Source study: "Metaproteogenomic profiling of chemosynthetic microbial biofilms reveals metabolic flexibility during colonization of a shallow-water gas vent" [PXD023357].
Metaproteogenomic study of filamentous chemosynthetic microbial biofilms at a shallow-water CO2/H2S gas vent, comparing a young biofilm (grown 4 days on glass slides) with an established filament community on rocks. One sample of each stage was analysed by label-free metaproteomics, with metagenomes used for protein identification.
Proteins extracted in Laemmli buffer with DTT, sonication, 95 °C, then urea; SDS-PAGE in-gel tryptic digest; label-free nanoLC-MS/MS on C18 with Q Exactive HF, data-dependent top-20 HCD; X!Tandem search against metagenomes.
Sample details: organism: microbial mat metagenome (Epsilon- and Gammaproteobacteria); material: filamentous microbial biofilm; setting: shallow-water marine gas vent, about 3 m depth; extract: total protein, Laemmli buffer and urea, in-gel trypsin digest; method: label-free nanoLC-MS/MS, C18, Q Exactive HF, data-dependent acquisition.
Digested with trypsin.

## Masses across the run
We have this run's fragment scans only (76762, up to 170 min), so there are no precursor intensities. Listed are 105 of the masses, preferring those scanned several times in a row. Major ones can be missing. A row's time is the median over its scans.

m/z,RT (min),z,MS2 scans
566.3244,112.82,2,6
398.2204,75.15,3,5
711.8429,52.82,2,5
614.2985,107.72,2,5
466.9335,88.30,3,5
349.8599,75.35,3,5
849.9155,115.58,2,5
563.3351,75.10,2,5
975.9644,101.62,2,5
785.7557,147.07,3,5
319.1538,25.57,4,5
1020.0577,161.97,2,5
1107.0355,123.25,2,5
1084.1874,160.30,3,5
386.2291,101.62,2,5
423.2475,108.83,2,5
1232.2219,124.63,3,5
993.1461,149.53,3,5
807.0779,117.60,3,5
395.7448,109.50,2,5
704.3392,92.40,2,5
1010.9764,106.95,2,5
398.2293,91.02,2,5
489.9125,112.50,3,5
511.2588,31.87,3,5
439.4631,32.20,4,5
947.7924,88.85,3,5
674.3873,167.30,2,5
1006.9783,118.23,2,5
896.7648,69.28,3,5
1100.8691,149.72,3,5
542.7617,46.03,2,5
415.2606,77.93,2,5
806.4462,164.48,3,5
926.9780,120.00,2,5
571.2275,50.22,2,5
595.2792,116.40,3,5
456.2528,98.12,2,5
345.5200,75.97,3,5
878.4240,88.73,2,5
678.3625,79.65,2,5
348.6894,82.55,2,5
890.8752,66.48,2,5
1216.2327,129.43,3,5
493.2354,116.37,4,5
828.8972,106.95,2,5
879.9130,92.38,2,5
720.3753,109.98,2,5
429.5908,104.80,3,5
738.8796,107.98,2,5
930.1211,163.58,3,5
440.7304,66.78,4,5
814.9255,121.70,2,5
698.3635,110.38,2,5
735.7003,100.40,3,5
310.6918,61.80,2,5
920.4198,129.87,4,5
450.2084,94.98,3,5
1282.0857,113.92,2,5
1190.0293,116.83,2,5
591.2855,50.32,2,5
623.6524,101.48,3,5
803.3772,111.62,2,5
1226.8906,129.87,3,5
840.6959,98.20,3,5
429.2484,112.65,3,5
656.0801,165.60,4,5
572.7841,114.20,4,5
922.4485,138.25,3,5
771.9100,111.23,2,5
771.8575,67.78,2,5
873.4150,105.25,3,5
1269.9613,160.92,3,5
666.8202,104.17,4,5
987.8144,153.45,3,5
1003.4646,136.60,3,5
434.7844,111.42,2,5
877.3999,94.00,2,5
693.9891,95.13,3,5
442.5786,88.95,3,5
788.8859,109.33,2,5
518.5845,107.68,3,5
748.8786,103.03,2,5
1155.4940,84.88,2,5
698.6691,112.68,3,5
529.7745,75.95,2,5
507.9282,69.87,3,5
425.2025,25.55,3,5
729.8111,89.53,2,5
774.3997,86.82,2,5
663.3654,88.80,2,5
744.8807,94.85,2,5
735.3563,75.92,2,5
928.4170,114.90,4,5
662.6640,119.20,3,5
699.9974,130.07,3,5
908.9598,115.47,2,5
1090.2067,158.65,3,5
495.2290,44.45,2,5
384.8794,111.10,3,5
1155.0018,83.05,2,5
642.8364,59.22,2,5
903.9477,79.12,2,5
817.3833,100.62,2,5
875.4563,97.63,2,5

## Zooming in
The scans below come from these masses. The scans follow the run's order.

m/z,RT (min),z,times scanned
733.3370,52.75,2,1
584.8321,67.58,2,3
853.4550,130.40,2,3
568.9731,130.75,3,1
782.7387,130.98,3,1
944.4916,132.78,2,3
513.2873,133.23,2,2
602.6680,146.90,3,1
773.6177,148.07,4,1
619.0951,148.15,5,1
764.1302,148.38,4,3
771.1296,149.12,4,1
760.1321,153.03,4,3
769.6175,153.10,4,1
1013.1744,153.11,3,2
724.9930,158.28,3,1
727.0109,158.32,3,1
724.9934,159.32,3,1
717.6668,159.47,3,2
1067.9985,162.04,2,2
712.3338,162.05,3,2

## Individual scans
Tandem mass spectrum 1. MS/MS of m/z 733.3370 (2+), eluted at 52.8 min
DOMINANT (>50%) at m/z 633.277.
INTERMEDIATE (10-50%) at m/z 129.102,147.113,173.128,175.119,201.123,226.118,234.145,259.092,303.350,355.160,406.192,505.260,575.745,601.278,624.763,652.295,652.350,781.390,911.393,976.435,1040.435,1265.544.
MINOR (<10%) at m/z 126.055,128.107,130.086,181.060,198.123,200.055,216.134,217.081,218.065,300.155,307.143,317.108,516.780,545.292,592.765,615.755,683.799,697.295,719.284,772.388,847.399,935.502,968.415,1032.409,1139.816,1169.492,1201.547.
Top candidate: unidentified

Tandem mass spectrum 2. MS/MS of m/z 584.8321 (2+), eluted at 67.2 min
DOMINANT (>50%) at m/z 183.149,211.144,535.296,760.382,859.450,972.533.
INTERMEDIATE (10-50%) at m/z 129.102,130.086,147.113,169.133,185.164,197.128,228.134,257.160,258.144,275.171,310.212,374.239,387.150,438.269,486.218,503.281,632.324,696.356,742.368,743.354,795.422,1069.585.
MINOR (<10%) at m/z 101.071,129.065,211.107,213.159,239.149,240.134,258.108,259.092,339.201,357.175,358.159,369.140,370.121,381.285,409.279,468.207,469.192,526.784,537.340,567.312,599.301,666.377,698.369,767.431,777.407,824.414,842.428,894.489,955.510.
Top candidate: VPLVQEEVQK
Posterior probability: 99%
Also possible: none found
Interpreted peaks: 101.071 is Imm-Q, 129.102 is y1-18, 130.086 is y1-17, 147.113 is y1, 169.133 is a2, 183.149 is internal-PL-28, 185.164 is internal-LV-28, 197.128 is b2, 211.144 is internal-PL, 213.159 is internal-LV, 228.134 is internal-VQ, 257.160 is y2-18, 258.108 is internal-QE, 258.144 is y2-17, 259.092 is internal-EE, 275.171 is y2, 310.212 is b3, 357.175 is internal-VQE, 358.159 is internal-EEV, 369.140 is internal-QEE-18, 374.239 is y3, 381.285 is a4, 387.150 is internal-QEE, 409.279 is b4, 438.269 is internal-PLVQ, 486.218 is internal-VQEE, 503.281 is y4, 526.784 is y9-17^2+, 535.296 is y9^2+, 537.340 is b5, 567.312 is internal-PLVQE, 632.324 is y5, 666.377 is b6, 696.356 is internal-PLVQEE, 742.368 is y6-18, 743.354 is y6-17, 760.382 is y6, 767.431 is a7, 777.407 is b7-18, 795.422 is b7, 842.428 is y7-17, 859.450 is y7, 894.489 is b8, 955.510 is y8-17, 972.533 is y8, 1069.585 is y9

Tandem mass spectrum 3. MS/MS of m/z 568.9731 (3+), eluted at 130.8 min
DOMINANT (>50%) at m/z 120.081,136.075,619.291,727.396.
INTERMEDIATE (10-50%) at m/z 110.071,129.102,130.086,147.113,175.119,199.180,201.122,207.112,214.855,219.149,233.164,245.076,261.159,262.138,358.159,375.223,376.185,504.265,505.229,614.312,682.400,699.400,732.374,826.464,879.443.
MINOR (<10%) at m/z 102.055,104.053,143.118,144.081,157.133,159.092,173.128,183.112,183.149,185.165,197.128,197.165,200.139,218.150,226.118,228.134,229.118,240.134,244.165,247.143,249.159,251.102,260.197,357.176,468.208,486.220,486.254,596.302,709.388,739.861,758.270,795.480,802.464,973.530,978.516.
Top candidate: KIEEGGIVFIDEIDK
Posterior probability: 99%
Also possible: none found
Interpreted peaks: 102.055 is Imm-E, 120.081 is Imm-F, 129.102 is y1-18, 130.086 is y1-17, 147.113 is y1, 201.122 is internal-ID-28, 219.149 is internal-VF-28, 228.134 is internal-GGI, 229.118 is internal-ID, 233.164 is internal-FI-28, 245.076 is internal-DE, 247.143 is internal-VF, 261.159 is internal-FI, 262.138 is y2, 357.176 is internal-EGGI, 358.159 is internal-IDE, 375.223 is y3, 376.185 is internal-FID, 486.254 is y4-18, 504.265 is y4, 505.229 is internal-FIDE, 596.302 is b6-18, 614.312 is b6, 619.291 is y5, 699.400 is a7, 709.388 is b7-18, 727.396 is b7, 732.374 is y6, 826.464 is b8, 879.443 is y7, 973.530 is b9, 978.516 is y8

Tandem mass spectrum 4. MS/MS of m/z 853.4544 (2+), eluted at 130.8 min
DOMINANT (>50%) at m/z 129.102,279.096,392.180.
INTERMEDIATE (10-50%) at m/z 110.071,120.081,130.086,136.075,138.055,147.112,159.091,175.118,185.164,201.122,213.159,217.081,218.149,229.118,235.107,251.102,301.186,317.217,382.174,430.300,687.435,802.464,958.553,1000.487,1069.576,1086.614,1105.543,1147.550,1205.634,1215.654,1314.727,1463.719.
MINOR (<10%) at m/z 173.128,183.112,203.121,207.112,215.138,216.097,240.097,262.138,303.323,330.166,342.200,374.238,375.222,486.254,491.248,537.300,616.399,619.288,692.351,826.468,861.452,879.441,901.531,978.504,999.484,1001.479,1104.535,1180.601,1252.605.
Top candidate: KIEEGGIVFIDEIDK via the M+1 peak
Posterior probability: 99%
Also possible: none found
Interpreted peaks: 120.081 is Imm-F, 129.102 is y1-18, 130.086 is y1-17, 147.112 is y1, 262.138 is y2, 375.222 is y3, 486.254 is y4-18, 537.300 is y9-18^2+, 619.288 is y5, 826.468 is b8, 879.441 is y7, 978.504 is y8, 1086.614 is b10, 1205.634 is y11, 1463.719 is y13

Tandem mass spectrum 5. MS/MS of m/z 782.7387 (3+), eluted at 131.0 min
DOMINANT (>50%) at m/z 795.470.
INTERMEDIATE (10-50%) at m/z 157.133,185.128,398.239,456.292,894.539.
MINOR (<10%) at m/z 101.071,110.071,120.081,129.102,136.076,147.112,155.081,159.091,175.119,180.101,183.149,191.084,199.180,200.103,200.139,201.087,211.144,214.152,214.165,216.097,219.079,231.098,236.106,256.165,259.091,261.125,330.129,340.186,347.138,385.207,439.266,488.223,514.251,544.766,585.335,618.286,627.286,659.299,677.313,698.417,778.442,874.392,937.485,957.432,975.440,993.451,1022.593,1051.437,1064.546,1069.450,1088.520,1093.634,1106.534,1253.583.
Top candidate: AIAEEYNTTLM[Oxidation]AQVPIEPAIR
Posterior probability: 99%
Also possible: none found
Interpreted peaks: 101.071 is Imm-Q, 136.076 is Imm-Y, 157.133 is a2, 175.119 is y1, 183.149 is internal-PI-28, 185.128 is b2, 191.084 is internal-M[Oxidation]A-28, 200.103 is internal-AQ, 201.087 is internal-AE, 211.144 is internal-PI, 216.097 is internal-NT, 219.079 is internal-M[Oxidation]A, 231.098 is internal-EE-28, 256.165 is b3, 259.091 is internal-EE, 261.125 is internal-LM[Oxidation], 330.129 is internal-AEE, 340.186 is internal-PIE, 347.138 is internal-M[Oxidation]AQ, 385.207 is b4, 398.239 is y7^2+, 439.266 is y4-17, 456.292 is y4, 514.251 is b5, 585.335 is y5, 659.299 is b6-18, 677.313 is b6, 698.417 is y6, 795.470 is y7, 874.392 is b8-18, 894.539 is y8, 975.440 is b9-18, 993.451 is b9, 1022.593 is y9, 1088.520 is b10-18, 1093.634 is y10, 1106.534 is b10

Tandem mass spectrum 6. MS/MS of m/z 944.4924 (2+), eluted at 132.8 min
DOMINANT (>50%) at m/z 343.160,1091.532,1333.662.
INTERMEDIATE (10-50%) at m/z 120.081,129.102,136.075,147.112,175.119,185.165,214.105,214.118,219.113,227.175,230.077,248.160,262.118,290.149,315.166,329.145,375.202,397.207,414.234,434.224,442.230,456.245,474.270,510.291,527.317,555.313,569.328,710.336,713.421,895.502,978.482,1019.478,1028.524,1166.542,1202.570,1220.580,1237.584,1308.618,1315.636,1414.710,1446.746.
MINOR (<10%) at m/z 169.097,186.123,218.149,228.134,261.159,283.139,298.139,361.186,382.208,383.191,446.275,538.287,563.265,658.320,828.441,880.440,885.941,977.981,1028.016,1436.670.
Top candidate: VNN[Deamidated]IIIEPNAVFEGETK
Posterior probability: 90%
Also possible: VN[Deamidated]NIIIEPNAVFEGETK, 5%
Interpreted peaks, taking the likeliest candidate: 120.081 is Imm-F, 129.102 is y1-18, 147.112 is y1, 186.123 is a2, 214.118 is b2, 227.175 is internal-II, 230.077 is internal-NN[Deamidated], 248.160 is y2, 283.139 is internal-PNA, 329.145 is b3, 343.160 is internal-NN[Deamidated]I, 382.208 is internal-PNAV, 414.234 is a4, 434.224 is y4, 442.230 is b4, 456.245 is internal-NN[Deamidated]II, 527.317 is a5, 538.287 is b5-17, 555.313 is b5, 563.265 is y5, 658.320 is internal-PNAVFE, 710.336 is y6, 880.440 is y8, 885.941 is y16-18^2+, 1091.532 is y10, 1202.570 is y11-18, 1220.580 is y11, 1333.662 is y12, 1446.746 is y13

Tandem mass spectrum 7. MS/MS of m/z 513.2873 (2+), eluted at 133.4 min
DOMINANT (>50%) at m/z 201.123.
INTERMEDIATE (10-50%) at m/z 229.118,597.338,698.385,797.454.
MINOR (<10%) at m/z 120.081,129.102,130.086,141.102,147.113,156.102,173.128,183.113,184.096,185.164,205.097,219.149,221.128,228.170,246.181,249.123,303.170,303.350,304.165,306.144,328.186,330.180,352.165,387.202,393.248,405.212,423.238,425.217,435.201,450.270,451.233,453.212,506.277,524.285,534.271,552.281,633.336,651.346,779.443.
Top candidate: DIVTFGFVK
Posterior probability: 99%
Also possible: none found
Interpreted peaks: 120.081 is Imm-F, 129.102 is y1-18, 130.086 is y1-17, 147.113 is y1, 201.123 is a2, 205.097 is internal-FG, 221.128 is internal-TF-28, 228.170 is y2-18, 229.118 is b2, 246.181 is y2, 249.123 is internal-TF, 304.165 is internal-GFV, 306.144 is internal-TFG, 328.186 is b3, 352.165 is internal-FGF, 393.248 is y3, 405.212 is internal-VTFG, 450.270 is y4, 451.233 is internal-FGFV, 453.212 is internal-TFGF, 597.338 is y5, 698.385 is y6, 779.443 is y7-18, 797.454 is y7

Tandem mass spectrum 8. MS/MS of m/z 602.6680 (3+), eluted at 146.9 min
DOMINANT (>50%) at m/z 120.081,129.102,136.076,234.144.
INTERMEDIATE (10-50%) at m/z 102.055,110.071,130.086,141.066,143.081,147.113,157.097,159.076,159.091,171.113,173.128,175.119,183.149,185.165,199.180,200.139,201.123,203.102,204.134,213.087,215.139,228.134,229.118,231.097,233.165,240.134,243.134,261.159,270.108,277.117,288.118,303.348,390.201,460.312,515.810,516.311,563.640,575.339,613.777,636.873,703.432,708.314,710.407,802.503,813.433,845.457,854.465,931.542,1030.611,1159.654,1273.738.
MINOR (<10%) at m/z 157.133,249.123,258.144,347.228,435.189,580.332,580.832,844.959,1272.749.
Top candidate: VGTEFIEVEVKDLISK
Posterior probability: 99%
Also possible: none found
Interpreted peaks: 102.055 is Imm-E, 120.081 is Imm-F, 129.102 is a2, 130.086 is y1-17, 141.066 is internal-GT-18, 147.113 is y1, 157.097 is b2, 159.076 is internal-GT, 173.128 is internal-IS-28, 201.123 is internal-IS, 203.102 is internal-TE-28, 213.087 is internal-TE-18, 215.139 is internal-IE-28, 229.118 is internal-EV, 231.097 is internal-TE, 233.165 is internal-FI-28, 234.144 is y2, 240.134 is b3-18, 243.134 is internal-IE, 249.123 is internal-EF-28, 258.144 is b3, 261.159 is internal-FI, 270.108 is internal-GTE-18, 277.117 is internal-EF, 288.118 is internal-GTE, 347.228 is y3, 390.201 is internal-EFI, 435.189 is internal-GTEF, 460.312 is y4, 515.810 is y9^2+, 516.311 is y9^2+ isotope, 575.339 is y5, 580.332 is y10^2+, 580.832 is y10^2+ isotope, 636.873 is y11^2+, 703.432 is y6, 710.407 is y12^2+, 802.503 is y7, 844.959 is y15-18^2+, 845.457 is y15-17^2+, 931.542 is y8, 1030.611 is y9, 1159.654 is y10, 1272.749 is y11

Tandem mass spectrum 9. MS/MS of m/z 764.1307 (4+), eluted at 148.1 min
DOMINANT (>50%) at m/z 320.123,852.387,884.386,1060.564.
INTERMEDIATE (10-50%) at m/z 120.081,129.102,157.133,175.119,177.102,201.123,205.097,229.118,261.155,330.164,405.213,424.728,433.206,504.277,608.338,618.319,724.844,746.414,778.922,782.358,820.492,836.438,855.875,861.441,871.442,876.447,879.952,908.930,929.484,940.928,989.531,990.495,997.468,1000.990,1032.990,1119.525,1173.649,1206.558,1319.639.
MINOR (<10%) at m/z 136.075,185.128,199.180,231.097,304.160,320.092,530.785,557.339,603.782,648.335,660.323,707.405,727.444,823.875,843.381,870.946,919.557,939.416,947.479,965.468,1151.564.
Top candidate: YKDLQDIIAILGM[Oxidation]DELSEEDKNTVER
Posterior probability: 99%
Also possible: none found
Interpreted peaks: 136.075 is Imm-Y, 157.133 is internal-IA-28, 175.119 is y1, 185.128 is internal-IA, 201.123 is internal-LS, 229.118 is internal-DL, 304.160 is y2, 320.092 is internal-GM[Oxidation]D, 330.164 is internal-ELS, 504.277 is y4, 530.785 is b9^2+, 603.782 is y10^2+, 618.319 is y5, 648.335 is b5, 660.323 is y11^2+, 724.844 is y12^2+, 746.414 is y6, 782.358 is y13^2+, 823.875 is y14-64^2+, 852.387 is y15-64^2+, 855.875 is y14^2+, 861.441 is y7, 876.447 is b7, 884.386 is y15^2+, 908.930 is y16-64^2+, 940.928 is y16^2+, 965.468 is y17-64^2+, 989.531 is b8, 997.468 is y17^2+, 1000.990 is y18-64^2+, 1032.990 is y18^2+, 1060.564 is b9, 1119.525 is y9, 1173.649 is b10, 1206.558 is y10, 1319.639 is y11

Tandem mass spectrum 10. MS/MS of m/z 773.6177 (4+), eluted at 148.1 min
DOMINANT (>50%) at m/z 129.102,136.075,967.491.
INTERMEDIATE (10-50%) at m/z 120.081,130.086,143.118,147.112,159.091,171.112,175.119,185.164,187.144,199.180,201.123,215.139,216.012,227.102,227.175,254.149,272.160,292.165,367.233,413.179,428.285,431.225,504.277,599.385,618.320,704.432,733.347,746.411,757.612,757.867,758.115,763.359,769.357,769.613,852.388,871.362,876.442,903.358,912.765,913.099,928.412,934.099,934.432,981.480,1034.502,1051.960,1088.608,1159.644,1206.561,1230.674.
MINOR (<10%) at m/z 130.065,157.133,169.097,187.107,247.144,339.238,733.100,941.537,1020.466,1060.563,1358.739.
Top candidate: YKDLQDIIAILGM[Oxidation]DELSEEDKNTVER and a calcium ion in place of two protons (+37.947 Da), position not fixed by the fragments
Posterior probability: 40%
Also possible: none found
Interpreted peaks: 136.075 is Imm-Y, 175.119 is y1, 292.165 is b2, 431.225 is y7^2+, 504.277 is y4, 618.320 is y5, 746.411 is y6, 757.612 is precursor-64^4+, 757.867 is precursor-64^4+ isotope, 758.115 is precursor-64^4+ 2nd isotope, 763.359 is b6, 769.357 is precursor-17^4+, 769.613 is precursor-17^4+ isotope, 871.362 is y15-64^2+, 876.442 is b7, 903.358 is y15^2+, 934.099 is y24^3+, 934.432 is b16-18^2+, 1051.960 is y18^2+, 1060.563 is b9, 1206.561 is y10

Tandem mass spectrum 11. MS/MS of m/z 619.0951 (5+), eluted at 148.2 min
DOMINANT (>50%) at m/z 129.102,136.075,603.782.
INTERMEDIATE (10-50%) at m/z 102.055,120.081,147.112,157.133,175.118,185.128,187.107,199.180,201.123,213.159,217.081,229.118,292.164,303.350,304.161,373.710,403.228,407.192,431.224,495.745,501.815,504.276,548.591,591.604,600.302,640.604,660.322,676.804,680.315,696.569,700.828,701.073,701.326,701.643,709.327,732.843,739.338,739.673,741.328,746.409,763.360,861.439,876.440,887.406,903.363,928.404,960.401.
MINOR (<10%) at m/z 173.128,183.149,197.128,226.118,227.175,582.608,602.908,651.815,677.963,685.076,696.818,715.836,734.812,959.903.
Relative to scan 9, the neutral mass is about 37.95 Da heavier. Shared peaks include scan 9's b7, y1, y2, y4, y6, y7, y10^2+ and y11^2+. Shifted by that mass, divided by the ion's charge: scan 9's y15^2+ to 903.363, y16^2+ to 959.903.
Top candidate: YKDLQDIIAILGM[Oxidation]DELSEEDKNTVER, carrying a calcium ion in place of two protons (+37.947 Da) at an undetermined site
Posterior probability: 90%
Also possible: none found
Interpreted peaks: 102.055 is Imm-E, 136.075 is Imm-Y, 157.133 is internal-IA-28, 173.128 is internal-LS-28, 175.118 is y1, 185.128 is internal-IA, 199.180 is internal-II-28, 201.123 is internal-LS, 217.081 is internal-SE, 227.175 is internal-II, 229.118 is internal-DL, 292.164 is b2, 304.161 is y2, 373.710 is y6^2+, 403.228 is y3, 407.192 is b3, 431.224 is y7^2+, 495.745 is y8^2+, 504.276 is y4, 603.782 is y10^2+, 651.815 is y11-17^2+, 660.322 is y11^2+, 677.963 is y17^3+, 701.643 is y18^3+, 715.836 is y12-18^2+, 739.338 is y19^3+, 739.673 is y19^3+ isotope, 746.409 is y6, 763.360 is b6, 861.439 is y7, 876.440 is b7, 903.363 is y15^2+, 959.903 is y16^2+, 960.401 is y16^2+ isotope

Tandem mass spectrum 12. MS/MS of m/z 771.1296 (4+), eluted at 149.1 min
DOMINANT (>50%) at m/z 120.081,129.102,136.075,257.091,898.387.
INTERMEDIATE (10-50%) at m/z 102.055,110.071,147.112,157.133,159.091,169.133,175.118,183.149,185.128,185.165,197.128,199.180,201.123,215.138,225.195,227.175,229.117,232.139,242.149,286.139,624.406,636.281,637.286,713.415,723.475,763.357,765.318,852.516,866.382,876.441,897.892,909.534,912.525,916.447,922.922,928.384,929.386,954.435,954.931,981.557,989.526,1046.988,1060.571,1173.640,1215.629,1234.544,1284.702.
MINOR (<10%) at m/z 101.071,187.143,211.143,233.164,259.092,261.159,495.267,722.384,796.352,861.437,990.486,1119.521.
Top candidate: YKDLQDIIAILGM[Oxidation]DELS[Formyl]EEDKNTVER
Posterior probability: 40%
Also possible: none found
Interpreted peaks: 101.071 is Imm-Q, 102.055 is Imm-E, 136.075 is Imm-Y, 175.118 is y1, 495.267 is b8^2+, 763.357 is b6, 796.352 is y13^2+, 861.437 is y7, 866.382 is y15-64^2+, 876.441 is b7, 898.387 is y15^2+, 922.922 is y16-64^2+, 954.931 is y16^2+, 989.526 is b8, 990.486 is y8, 1046.988 is y18^2+, 1060.571 is b9, 1119.521 is y9, 1173.640 is b10, 1234.544 is y10

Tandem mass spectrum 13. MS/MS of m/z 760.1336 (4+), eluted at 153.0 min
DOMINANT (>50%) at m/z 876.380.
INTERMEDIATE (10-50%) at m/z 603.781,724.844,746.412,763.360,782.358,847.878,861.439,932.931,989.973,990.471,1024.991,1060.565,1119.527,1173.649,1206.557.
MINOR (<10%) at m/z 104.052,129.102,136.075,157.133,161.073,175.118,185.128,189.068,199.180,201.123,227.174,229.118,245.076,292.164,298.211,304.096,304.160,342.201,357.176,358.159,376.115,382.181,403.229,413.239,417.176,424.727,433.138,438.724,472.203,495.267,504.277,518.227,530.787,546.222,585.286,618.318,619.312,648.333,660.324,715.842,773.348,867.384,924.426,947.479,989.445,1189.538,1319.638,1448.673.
Against scan 9, the neutral mass is about 15.99 Da lighter. Shared peaks include scan 9's y7, y9, y10, y10^2+, y11, y11^2+, y12^2+ and y13^2+. Shifted by that mass, divided by the ion's charge: scan 9's y14^2+ to 847.878, y15^2+ to 876.380, y16^2+ to 932.931, y18^2+ to 1024.991.
Top candidate: YKDLQDIIAILGMDELSEEDKNTVER
Posterior probability: 99%
Also possible: none found
Interpreted peaks: 104.052 is Imm-M, 136.075 is Imm-Y, 157.133 is internal-IA-28, 161.073 is internal-GM-28, 175.118 is y1, 185.128 is internal-IA, 189.068 is internal-GM, 199.180 is internal-II-28, 201.123 is internal-LS, 227.174 is internal-II, 229.118 is internal-DL, 245.076 is internal-DE, 292.164 is b2, 298.211 is internal-IIA, 304.096 is internal-GMD, 304.160 is y2, 342.201 is internal-DII, 357.176 is internal-DLQ, 358.159 is internal-DEL, 376.115 is internal-MDE, 382.181 is b6^2+, 403.229 is y3, 413.239 is internal-DIIA, 417.176 is internal-LGMD, 433.138 is internal-GMDE, 438.724 is b7^2+, 472.203 is internal-DLQD, 495.267 is b8^2+, 504.277 is y4, 530.787 is b9^2+, 603.781 is y10^2+, 618.318 is y5, 648.333 is b5, 660.324 is y11^2+, 715.842 is y12-18^2+, 724.844 is y12^2+, 746.412 is y6, 763.360 is b6, 773.348 is y13-18^2+, 782.358 is y13^2+, 847.878 is y14^2+, 861.439 is y7, 867.384 is y15-18^2+, 876.380 is y15^2+, 924.426 is y16-17^2+, 932.931 is y16^2+, 1024.991 is y18^2+, 1060.565 is b9, 1119.527 is y9, 1173.649 is b10, 1189.538 is y10-17, 1206.557 is y10, 1319.638 is y11, 1448.673 is y12

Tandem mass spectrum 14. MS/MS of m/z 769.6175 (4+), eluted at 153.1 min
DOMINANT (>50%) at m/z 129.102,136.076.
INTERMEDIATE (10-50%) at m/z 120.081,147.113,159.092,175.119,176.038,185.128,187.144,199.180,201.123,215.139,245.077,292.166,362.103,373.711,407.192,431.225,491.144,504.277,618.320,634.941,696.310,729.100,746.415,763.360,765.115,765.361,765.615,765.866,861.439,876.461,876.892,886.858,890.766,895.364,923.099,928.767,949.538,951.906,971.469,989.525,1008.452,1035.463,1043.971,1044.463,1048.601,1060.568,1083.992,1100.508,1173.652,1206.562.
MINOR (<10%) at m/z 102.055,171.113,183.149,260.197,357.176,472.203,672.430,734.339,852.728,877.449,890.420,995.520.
Against scan 11, this peptide measures about 16.00 Da lighter. Shared peaks include that scan's b3, b6, y1, y4, y6, y6^2+, y7 and y7^2+. Shifted by that mass, divided by the ion's charge: scan 11's y15^2+ to 895.364, y16^2+ to 951.906, y18^3+ to 696.310.
Top candidate: YKDLQDIIAILGMDELSEEDKNTVER with a calcium ion in place of two protons (+37.947 Da); the site is not settled
Posterior probability: 90%
Also possible: none found
Interpreted peaks: 102.055 is Imm-E, 136.076 is Imm-Y, 171.113 is internal-LG, 175.119 is y1, 185.128 is internal-IA, 201.123 is internal-LS, 245.077 is internal-ED, 292.166 is b2, 357.176 is internal-DLQ, 373.711 is y6^2+, 407.192 is b3, 431.225 is y7^2+, 472.203 is internal-DLQD, 504.277 is y4, 618.320 is y5, 634.941 is y16^3+, 696.310 is y18^3+, 746.415 is y6, 763.360 is b6, 765.115 is precursor-18^4+, 765.361 is precursor-17^4+, 765.615 is precursor-17^4+ isotope, 765.866 is precursor-17^4+ 2nd isotope, 852.728 is y22^3+, 861.439 is y7, 886.858 is y15-17^2+, 890.420 is y23^3+, 895.364 is y15^2+, 928.767 is y24^3+, 951.906 is y16^2+, 971.469 is y25^3+, 989.525 is b8, 1008.452 is y17^2+, 1035.463 is y18-17^2+, 1043.971 is y18^2+, 1060.568 is b9, 1100.508 is y19^2+, 1173.652 is b10, 1206.562 is y10

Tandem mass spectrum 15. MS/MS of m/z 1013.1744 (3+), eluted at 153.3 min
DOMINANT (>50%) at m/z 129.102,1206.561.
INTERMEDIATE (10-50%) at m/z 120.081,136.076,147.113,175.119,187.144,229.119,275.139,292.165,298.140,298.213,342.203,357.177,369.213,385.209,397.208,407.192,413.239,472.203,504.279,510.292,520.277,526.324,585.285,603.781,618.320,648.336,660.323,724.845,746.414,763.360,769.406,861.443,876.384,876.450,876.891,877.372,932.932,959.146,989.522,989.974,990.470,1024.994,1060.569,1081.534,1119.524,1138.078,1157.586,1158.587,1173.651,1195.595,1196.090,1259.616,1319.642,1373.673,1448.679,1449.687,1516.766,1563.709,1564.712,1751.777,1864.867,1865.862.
Same neutral mass as scan 13, at another charge and at about the same time. The peaks in common include scan 13's y10^2+, y11, y11^2+, y12, y12^2+, y15^2+, y16^2+ and y18^2+.
Top candidate: YKDLQDIIAILGMDELSEEDKNTVER
Posterior probability: 99%
Also possible: none found
Interpreted peaks: 136.076 is Imm-Y, 175.119 is y1, 229.119 is internal-DL, 275.139 is b2-17, 292.165 is b2, 298.213 is internal-IIA, 342.203 is internal-DII, 357.177 is internal-DLQ, 407.192 is b3, 413.239 is internal-DIIA, 472.203 is internal-DLQD, 504.279 is y4, 520.277 is b4, 603.781 is y10^2+, 618.320 is y5, 648.336 is b5, 660.323 is y11^2+, 724.845 is y12^2+, 746.414 is y6, 763.360 is b6, 861.443 is y7, 876.384 is y15^2+, 876.450 is b7, 876.891 is y15^2+ isotope, 932.932 is y16^2+, 989.522 is b8, 1024.994 is y18^2+, 1060.569 is b9, 1081.534 is y19^2+, 1119.524 is y9, 1138.078 is y20^2+, 1173.651 is b10, 1195.595 is y21^2+, 1196.090 is y21^2+ isotope, 1206.561 is y10, 1259.616 is y22^2+, 1319.642 is y11, 1373.673 is y24^2+, 1448.679 is y12, 1449.687 is y12 isotope, 1563.709 is y13, 1564.712 is y13 isotope, 1751.777 is y15, 1864.867 is y16, 1865.862 is y16 isotope

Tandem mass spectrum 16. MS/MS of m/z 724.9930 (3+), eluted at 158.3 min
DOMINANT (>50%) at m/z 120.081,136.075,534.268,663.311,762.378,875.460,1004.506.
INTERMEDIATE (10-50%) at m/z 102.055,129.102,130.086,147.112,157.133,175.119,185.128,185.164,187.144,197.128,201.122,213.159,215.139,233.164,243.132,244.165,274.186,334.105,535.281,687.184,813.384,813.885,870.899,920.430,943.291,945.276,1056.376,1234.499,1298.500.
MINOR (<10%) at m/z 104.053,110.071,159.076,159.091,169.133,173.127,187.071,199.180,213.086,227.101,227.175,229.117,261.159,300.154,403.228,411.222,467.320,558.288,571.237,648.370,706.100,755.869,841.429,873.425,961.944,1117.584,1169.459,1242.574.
Top candidate: ADM[Oxidation]VDDEELLELVEMEVR plus a sodium ion in place of a proton (+21.982 Da), site not determined
Posterior probability: 90%
Also possible: none found
Interpreted peaks: 102.055 is Imm-E, 104.053 is Imm-M, 159.076 is a2, 175.119 is y1, 185.164 is internal-LV-28, 187.071 is b2, 199.180 is internal-LL-28, 201.122 is internal-VE-28, 213.159 is internal-LV, 215.139 is internal-EL-28, 227.175 is internal-LL, 229.117 is internal-VE, 243.132 is internal-EL, 274.186 is y2, 334.105 is b3, 403.228 is y3, 534.268 is y4, 663.311 is y5, 755.869 is y12^2+, 762.378 is y6, 813.384 is y13^2+, 813.885 is y13^2+ isotope, 870.899 is y14^2+, 875.460 is y7, 920.430 is y15^2+, 943.291 is b8, 1004.506 is y8, 1056.376 is b9, 1117.584 is y9, 1169.459 is b10, 1234.499 is b11-64, 1298.500 is b11

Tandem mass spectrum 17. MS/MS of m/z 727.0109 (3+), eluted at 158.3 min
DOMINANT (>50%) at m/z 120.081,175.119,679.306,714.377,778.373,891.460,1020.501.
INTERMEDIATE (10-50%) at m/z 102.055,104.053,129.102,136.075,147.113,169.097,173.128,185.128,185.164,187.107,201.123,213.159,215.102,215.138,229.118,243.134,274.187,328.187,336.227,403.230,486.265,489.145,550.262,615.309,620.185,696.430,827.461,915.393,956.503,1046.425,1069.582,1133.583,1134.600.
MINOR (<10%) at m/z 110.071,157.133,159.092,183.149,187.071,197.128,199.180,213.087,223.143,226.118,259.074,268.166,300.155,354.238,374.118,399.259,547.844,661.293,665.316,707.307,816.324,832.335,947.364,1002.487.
Top candidate: not identified

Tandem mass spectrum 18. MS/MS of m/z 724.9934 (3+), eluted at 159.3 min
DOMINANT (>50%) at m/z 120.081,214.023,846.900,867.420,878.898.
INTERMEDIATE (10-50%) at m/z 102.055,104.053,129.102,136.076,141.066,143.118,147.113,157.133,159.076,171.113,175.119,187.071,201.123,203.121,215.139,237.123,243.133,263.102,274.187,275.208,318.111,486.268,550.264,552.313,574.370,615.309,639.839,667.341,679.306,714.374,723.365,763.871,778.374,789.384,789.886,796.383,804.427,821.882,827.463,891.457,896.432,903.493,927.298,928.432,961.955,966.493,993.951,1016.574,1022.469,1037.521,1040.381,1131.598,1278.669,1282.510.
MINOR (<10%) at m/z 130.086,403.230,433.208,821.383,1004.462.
The same precursor as scan 16. A modification may sit on another residue here, which would move the fragments between the two sites. Shared peaks include scan 16's b2, y1, y2 and y3.
Top candidate: ADMVDDEELLELVEM[Oxidation]EVR and a sodium ion in place of a proton (+21.982 Da), position not fixed by the fragments
Posterior probability: 90%
Also possible: none found
Interpreted peaks: 102.055 is Imm-E, 104.053 is Imm-M, 159.076 is a2, 175.119 is y1, 187.071 is b2, 274.187 is y2, 318.111 is b3, 403.230 is y3, 486.268 is y4-64, 550.264 is y4, 615.309 is y5-64, 679.306 is y5, 714.374 is y6-64, 763.871 is y12^2+, 778.374 is y6, 789.384 is y13-64^2+, 789.886 is y13-64^2+ isotope, 821.383 is y13^2+, 821.882 is y13^2+ isotope, 827.463 is y7-64, 846.900 is y14-64^2+, 878.898 is y14^2+, 891.457 is y7, 896.432 is y15-64^2+, 927.298 is b8, 928.432 is y15^2+, 961.955 is y16-64^2+, 993.951 is y16^2+, 1040.381 is b9, 1282.510 is b11

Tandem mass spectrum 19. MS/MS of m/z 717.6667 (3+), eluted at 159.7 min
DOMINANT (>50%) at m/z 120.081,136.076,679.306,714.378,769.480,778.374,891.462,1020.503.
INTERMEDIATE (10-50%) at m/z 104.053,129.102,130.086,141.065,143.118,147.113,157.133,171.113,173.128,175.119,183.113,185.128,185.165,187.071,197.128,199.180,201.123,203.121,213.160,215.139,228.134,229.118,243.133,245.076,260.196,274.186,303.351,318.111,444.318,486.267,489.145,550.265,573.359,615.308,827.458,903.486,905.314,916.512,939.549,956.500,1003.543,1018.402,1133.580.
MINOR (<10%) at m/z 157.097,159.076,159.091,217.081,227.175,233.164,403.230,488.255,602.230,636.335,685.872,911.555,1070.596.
Relative to scan 16, this peptide measures about 21.98 Da lighter. Shared peaks include that scan's b2, y1, y2 and y3.
Top candidate: ADMVDDEELLELVEM[Oxidation]EVR
Posterior probability: 99%
Also possible: none found
Interpreted peaks: 104.053 is Imm-M, 159.076 is a2, 175.119 is y1, 187.071 is b2, 274.186 is y2, 318.111 is b3, 403.230 is y3, 486.267 is y4-64, 489.145 is internal-DDEE, 550.265 is y4, 615.308 is y5-64, 679.306 is y5, 714.378 is y6-64, 778.374 is y6, 827.458 is y7-64, 891.462 is y7, 905.314 is b8, 956.500 is y8-64, 1018.402 is b9, 1020.503 is y8, 1133.580 is y9

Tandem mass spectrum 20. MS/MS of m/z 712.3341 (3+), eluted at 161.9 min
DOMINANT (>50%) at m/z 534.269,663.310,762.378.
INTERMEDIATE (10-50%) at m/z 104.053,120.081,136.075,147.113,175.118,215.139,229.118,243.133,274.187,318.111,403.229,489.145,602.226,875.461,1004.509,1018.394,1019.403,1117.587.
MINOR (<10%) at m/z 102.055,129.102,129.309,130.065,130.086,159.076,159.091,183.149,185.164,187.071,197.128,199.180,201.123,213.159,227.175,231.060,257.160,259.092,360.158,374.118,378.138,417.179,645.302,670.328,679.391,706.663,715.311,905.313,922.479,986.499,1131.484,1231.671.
Compared with scan 19, the neutral mass is about 16.00 Da lighter. Shared peaks include scan 19's b2, b3, b8, b9, y1, y2 and y3. Moved by the same mass: scan 19's y4 to 534.269, y5 to 663.310, y6 to 762.378, y7 to 875.461, y8 to 1004.509.
Top candidate: ADMVDDEELLELVEMEVR
Posterior probability: 99%
Also possible: none found
Interpreted peaks: 102.055 is Imm-E, 104.053 is Imm-M, 159.076 is a2, 175.118 is y1, 185.164 is internal-LV-28, 187.071 is b2, 199.180 is internal-LL-28, 201.123 is internal-VE-28, 213.159 is internal-LV, 215.139 is internal-EL-28, 227.175 is internal-LL, 229.118 is internal-VE, 231.060 is internal-DD, 243.133 is internal-EL, 257.160 is y2-17, 259.092 is internal-EE, 274.187 is y2, 318.111 is b3, 360.158 is internal-VEM, 374.118 is internal-DEE, 403.229 is y3, 417.179 is b4, 489.145 is internal-DDEE, 534.269 is y4, 645.302 is y5-18, 663.310 is y5, 706.663 is precursor-17^3+, 762.378 is y6, 875.461 is y7, 905.313 is b8, 986.499 is y8-18, 1004.509 is y8, 1018.394 is b9, 1019.403 is b9 isotope, 1117.587 is y9, 1131.484 is b10

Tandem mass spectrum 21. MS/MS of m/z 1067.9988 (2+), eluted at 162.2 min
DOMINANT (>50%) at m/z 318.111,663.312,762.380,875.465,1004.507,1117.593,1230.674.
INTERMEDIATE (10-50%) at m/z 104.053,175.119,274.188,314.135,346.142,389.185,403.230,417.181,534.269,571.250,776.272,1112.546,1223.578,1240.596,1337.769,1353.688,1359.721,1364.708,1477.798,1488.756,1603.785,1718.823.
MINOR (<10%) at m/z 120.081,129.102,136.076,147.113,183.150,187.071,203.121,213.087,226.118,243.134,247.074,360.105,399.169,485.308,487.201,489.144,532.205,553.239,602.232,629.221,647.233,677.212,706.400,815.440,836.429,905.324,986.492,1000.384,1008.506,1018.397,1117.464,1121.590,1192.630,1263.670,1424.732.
Same neutral mass as scan 20, in a different charge state and at about the same time. The peaks in common include that scan's y2, y3, y4, y5, y6, y7, y8 and y9.
Top candidate: ADMVDDEELLELVEMEVR
Posterior probability: 99%
Also possible: none found
Interpreted peaks: 104.053 is Imm-M, 175.119 is y1, 187.071 is b2, 243.134 is internal-EL, 247.074 is internal-DM, 274.188 is y2, 318.111 is b3, 346.142 is internal-DMV, 360.105 is internal-DDE, 389.185 is a4, 399.169 is b4-18, 403.230 is y3, 417.181 is b4, 487.201 is internal-DEEL, 489.144 is internal-DDEE, 532.205 is b5, 534.269 is y4, 629.221 is b6-18, 647.233 is b6, 663.312 is y5, 762.380 is y6, 776.272 is b7, 875.465 is y7, 905.324 is b8, 986.492 is y8-18, 1000.384 is b9-18, 1004.507 is y8, 1018.397 is b9, 1117.593 is y9, 1230.674 is y10, 1359.721 is y11, 1488.756 is y12, 1603.785 is y13, 1718.823 is y14

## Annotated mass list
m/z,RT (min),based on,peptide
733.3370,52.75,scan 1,unknown
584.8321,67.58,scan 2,VPLVQEEVQK
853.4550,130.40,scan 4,KIEEGGIVFIDEIDK via the M+1 peak
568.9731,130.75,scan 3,KIEEGGIVFIDEIDK
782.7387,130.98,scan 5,AIAEEYNTTLM[Oxidation]AQVPIEPAIR
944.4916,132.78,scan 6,VNN[Deamidated]IIIEPNAVFEGETK (site uncertain)
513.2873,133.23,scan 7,DIVTFGFVK
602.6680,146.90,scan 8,VGTEFIEVEVKDLISK
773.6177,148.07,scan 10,YKDLQDIIAILGM[Oxidation]DELSEEDKNTVER with a calcium ion in place of two protons (+37.947 Da); the site is not settled (only a guess)
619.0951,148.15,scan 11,"YKDLQDIIAILGM[Oxidation]DELSEEDKNTVER and a calcium ion in place of two protons (+37.947 Da), position not fixed by the fragments"
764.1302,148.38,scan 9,YKDLQDIIAILGM[Oxidation]DELSEEDKNTVER
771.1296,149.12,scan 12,YKDLQDIIAILGM[Oxidation]DELS[Formyl]EEDKNTVER (only a guess)
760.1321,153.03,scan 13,YKDLQDIIAILGMDELSEEDKNTVER
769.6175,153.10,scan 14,YKDLQDIIAILGMDELSEEDKNTVER + a calcium ion in place of two protons (+37.947 Da) (site open)
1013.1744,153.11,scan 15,YKDLQDIIAILGMDELSEEDKNTVER
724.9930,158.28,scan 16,"ADM[Oxidation]VDDEELLELVEMEVR, carrying a sodium ion in place of a proton (+21.982 Da) at an undetermined site"
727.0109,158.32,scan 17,unknown
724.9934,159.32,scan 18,"ADMVDDEELLELVEM[Oxidation]EVR, carrying a sodium ion in place of a proton (+21.982 Da) at an undetermined site"
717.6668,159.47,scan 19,ADMVDDEELLELVEM[Oxidation]EVR
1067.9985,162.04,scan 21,ADMVDDEELLELVEMEVR
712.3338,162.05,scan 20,ADMVDDEELLELVEMEVR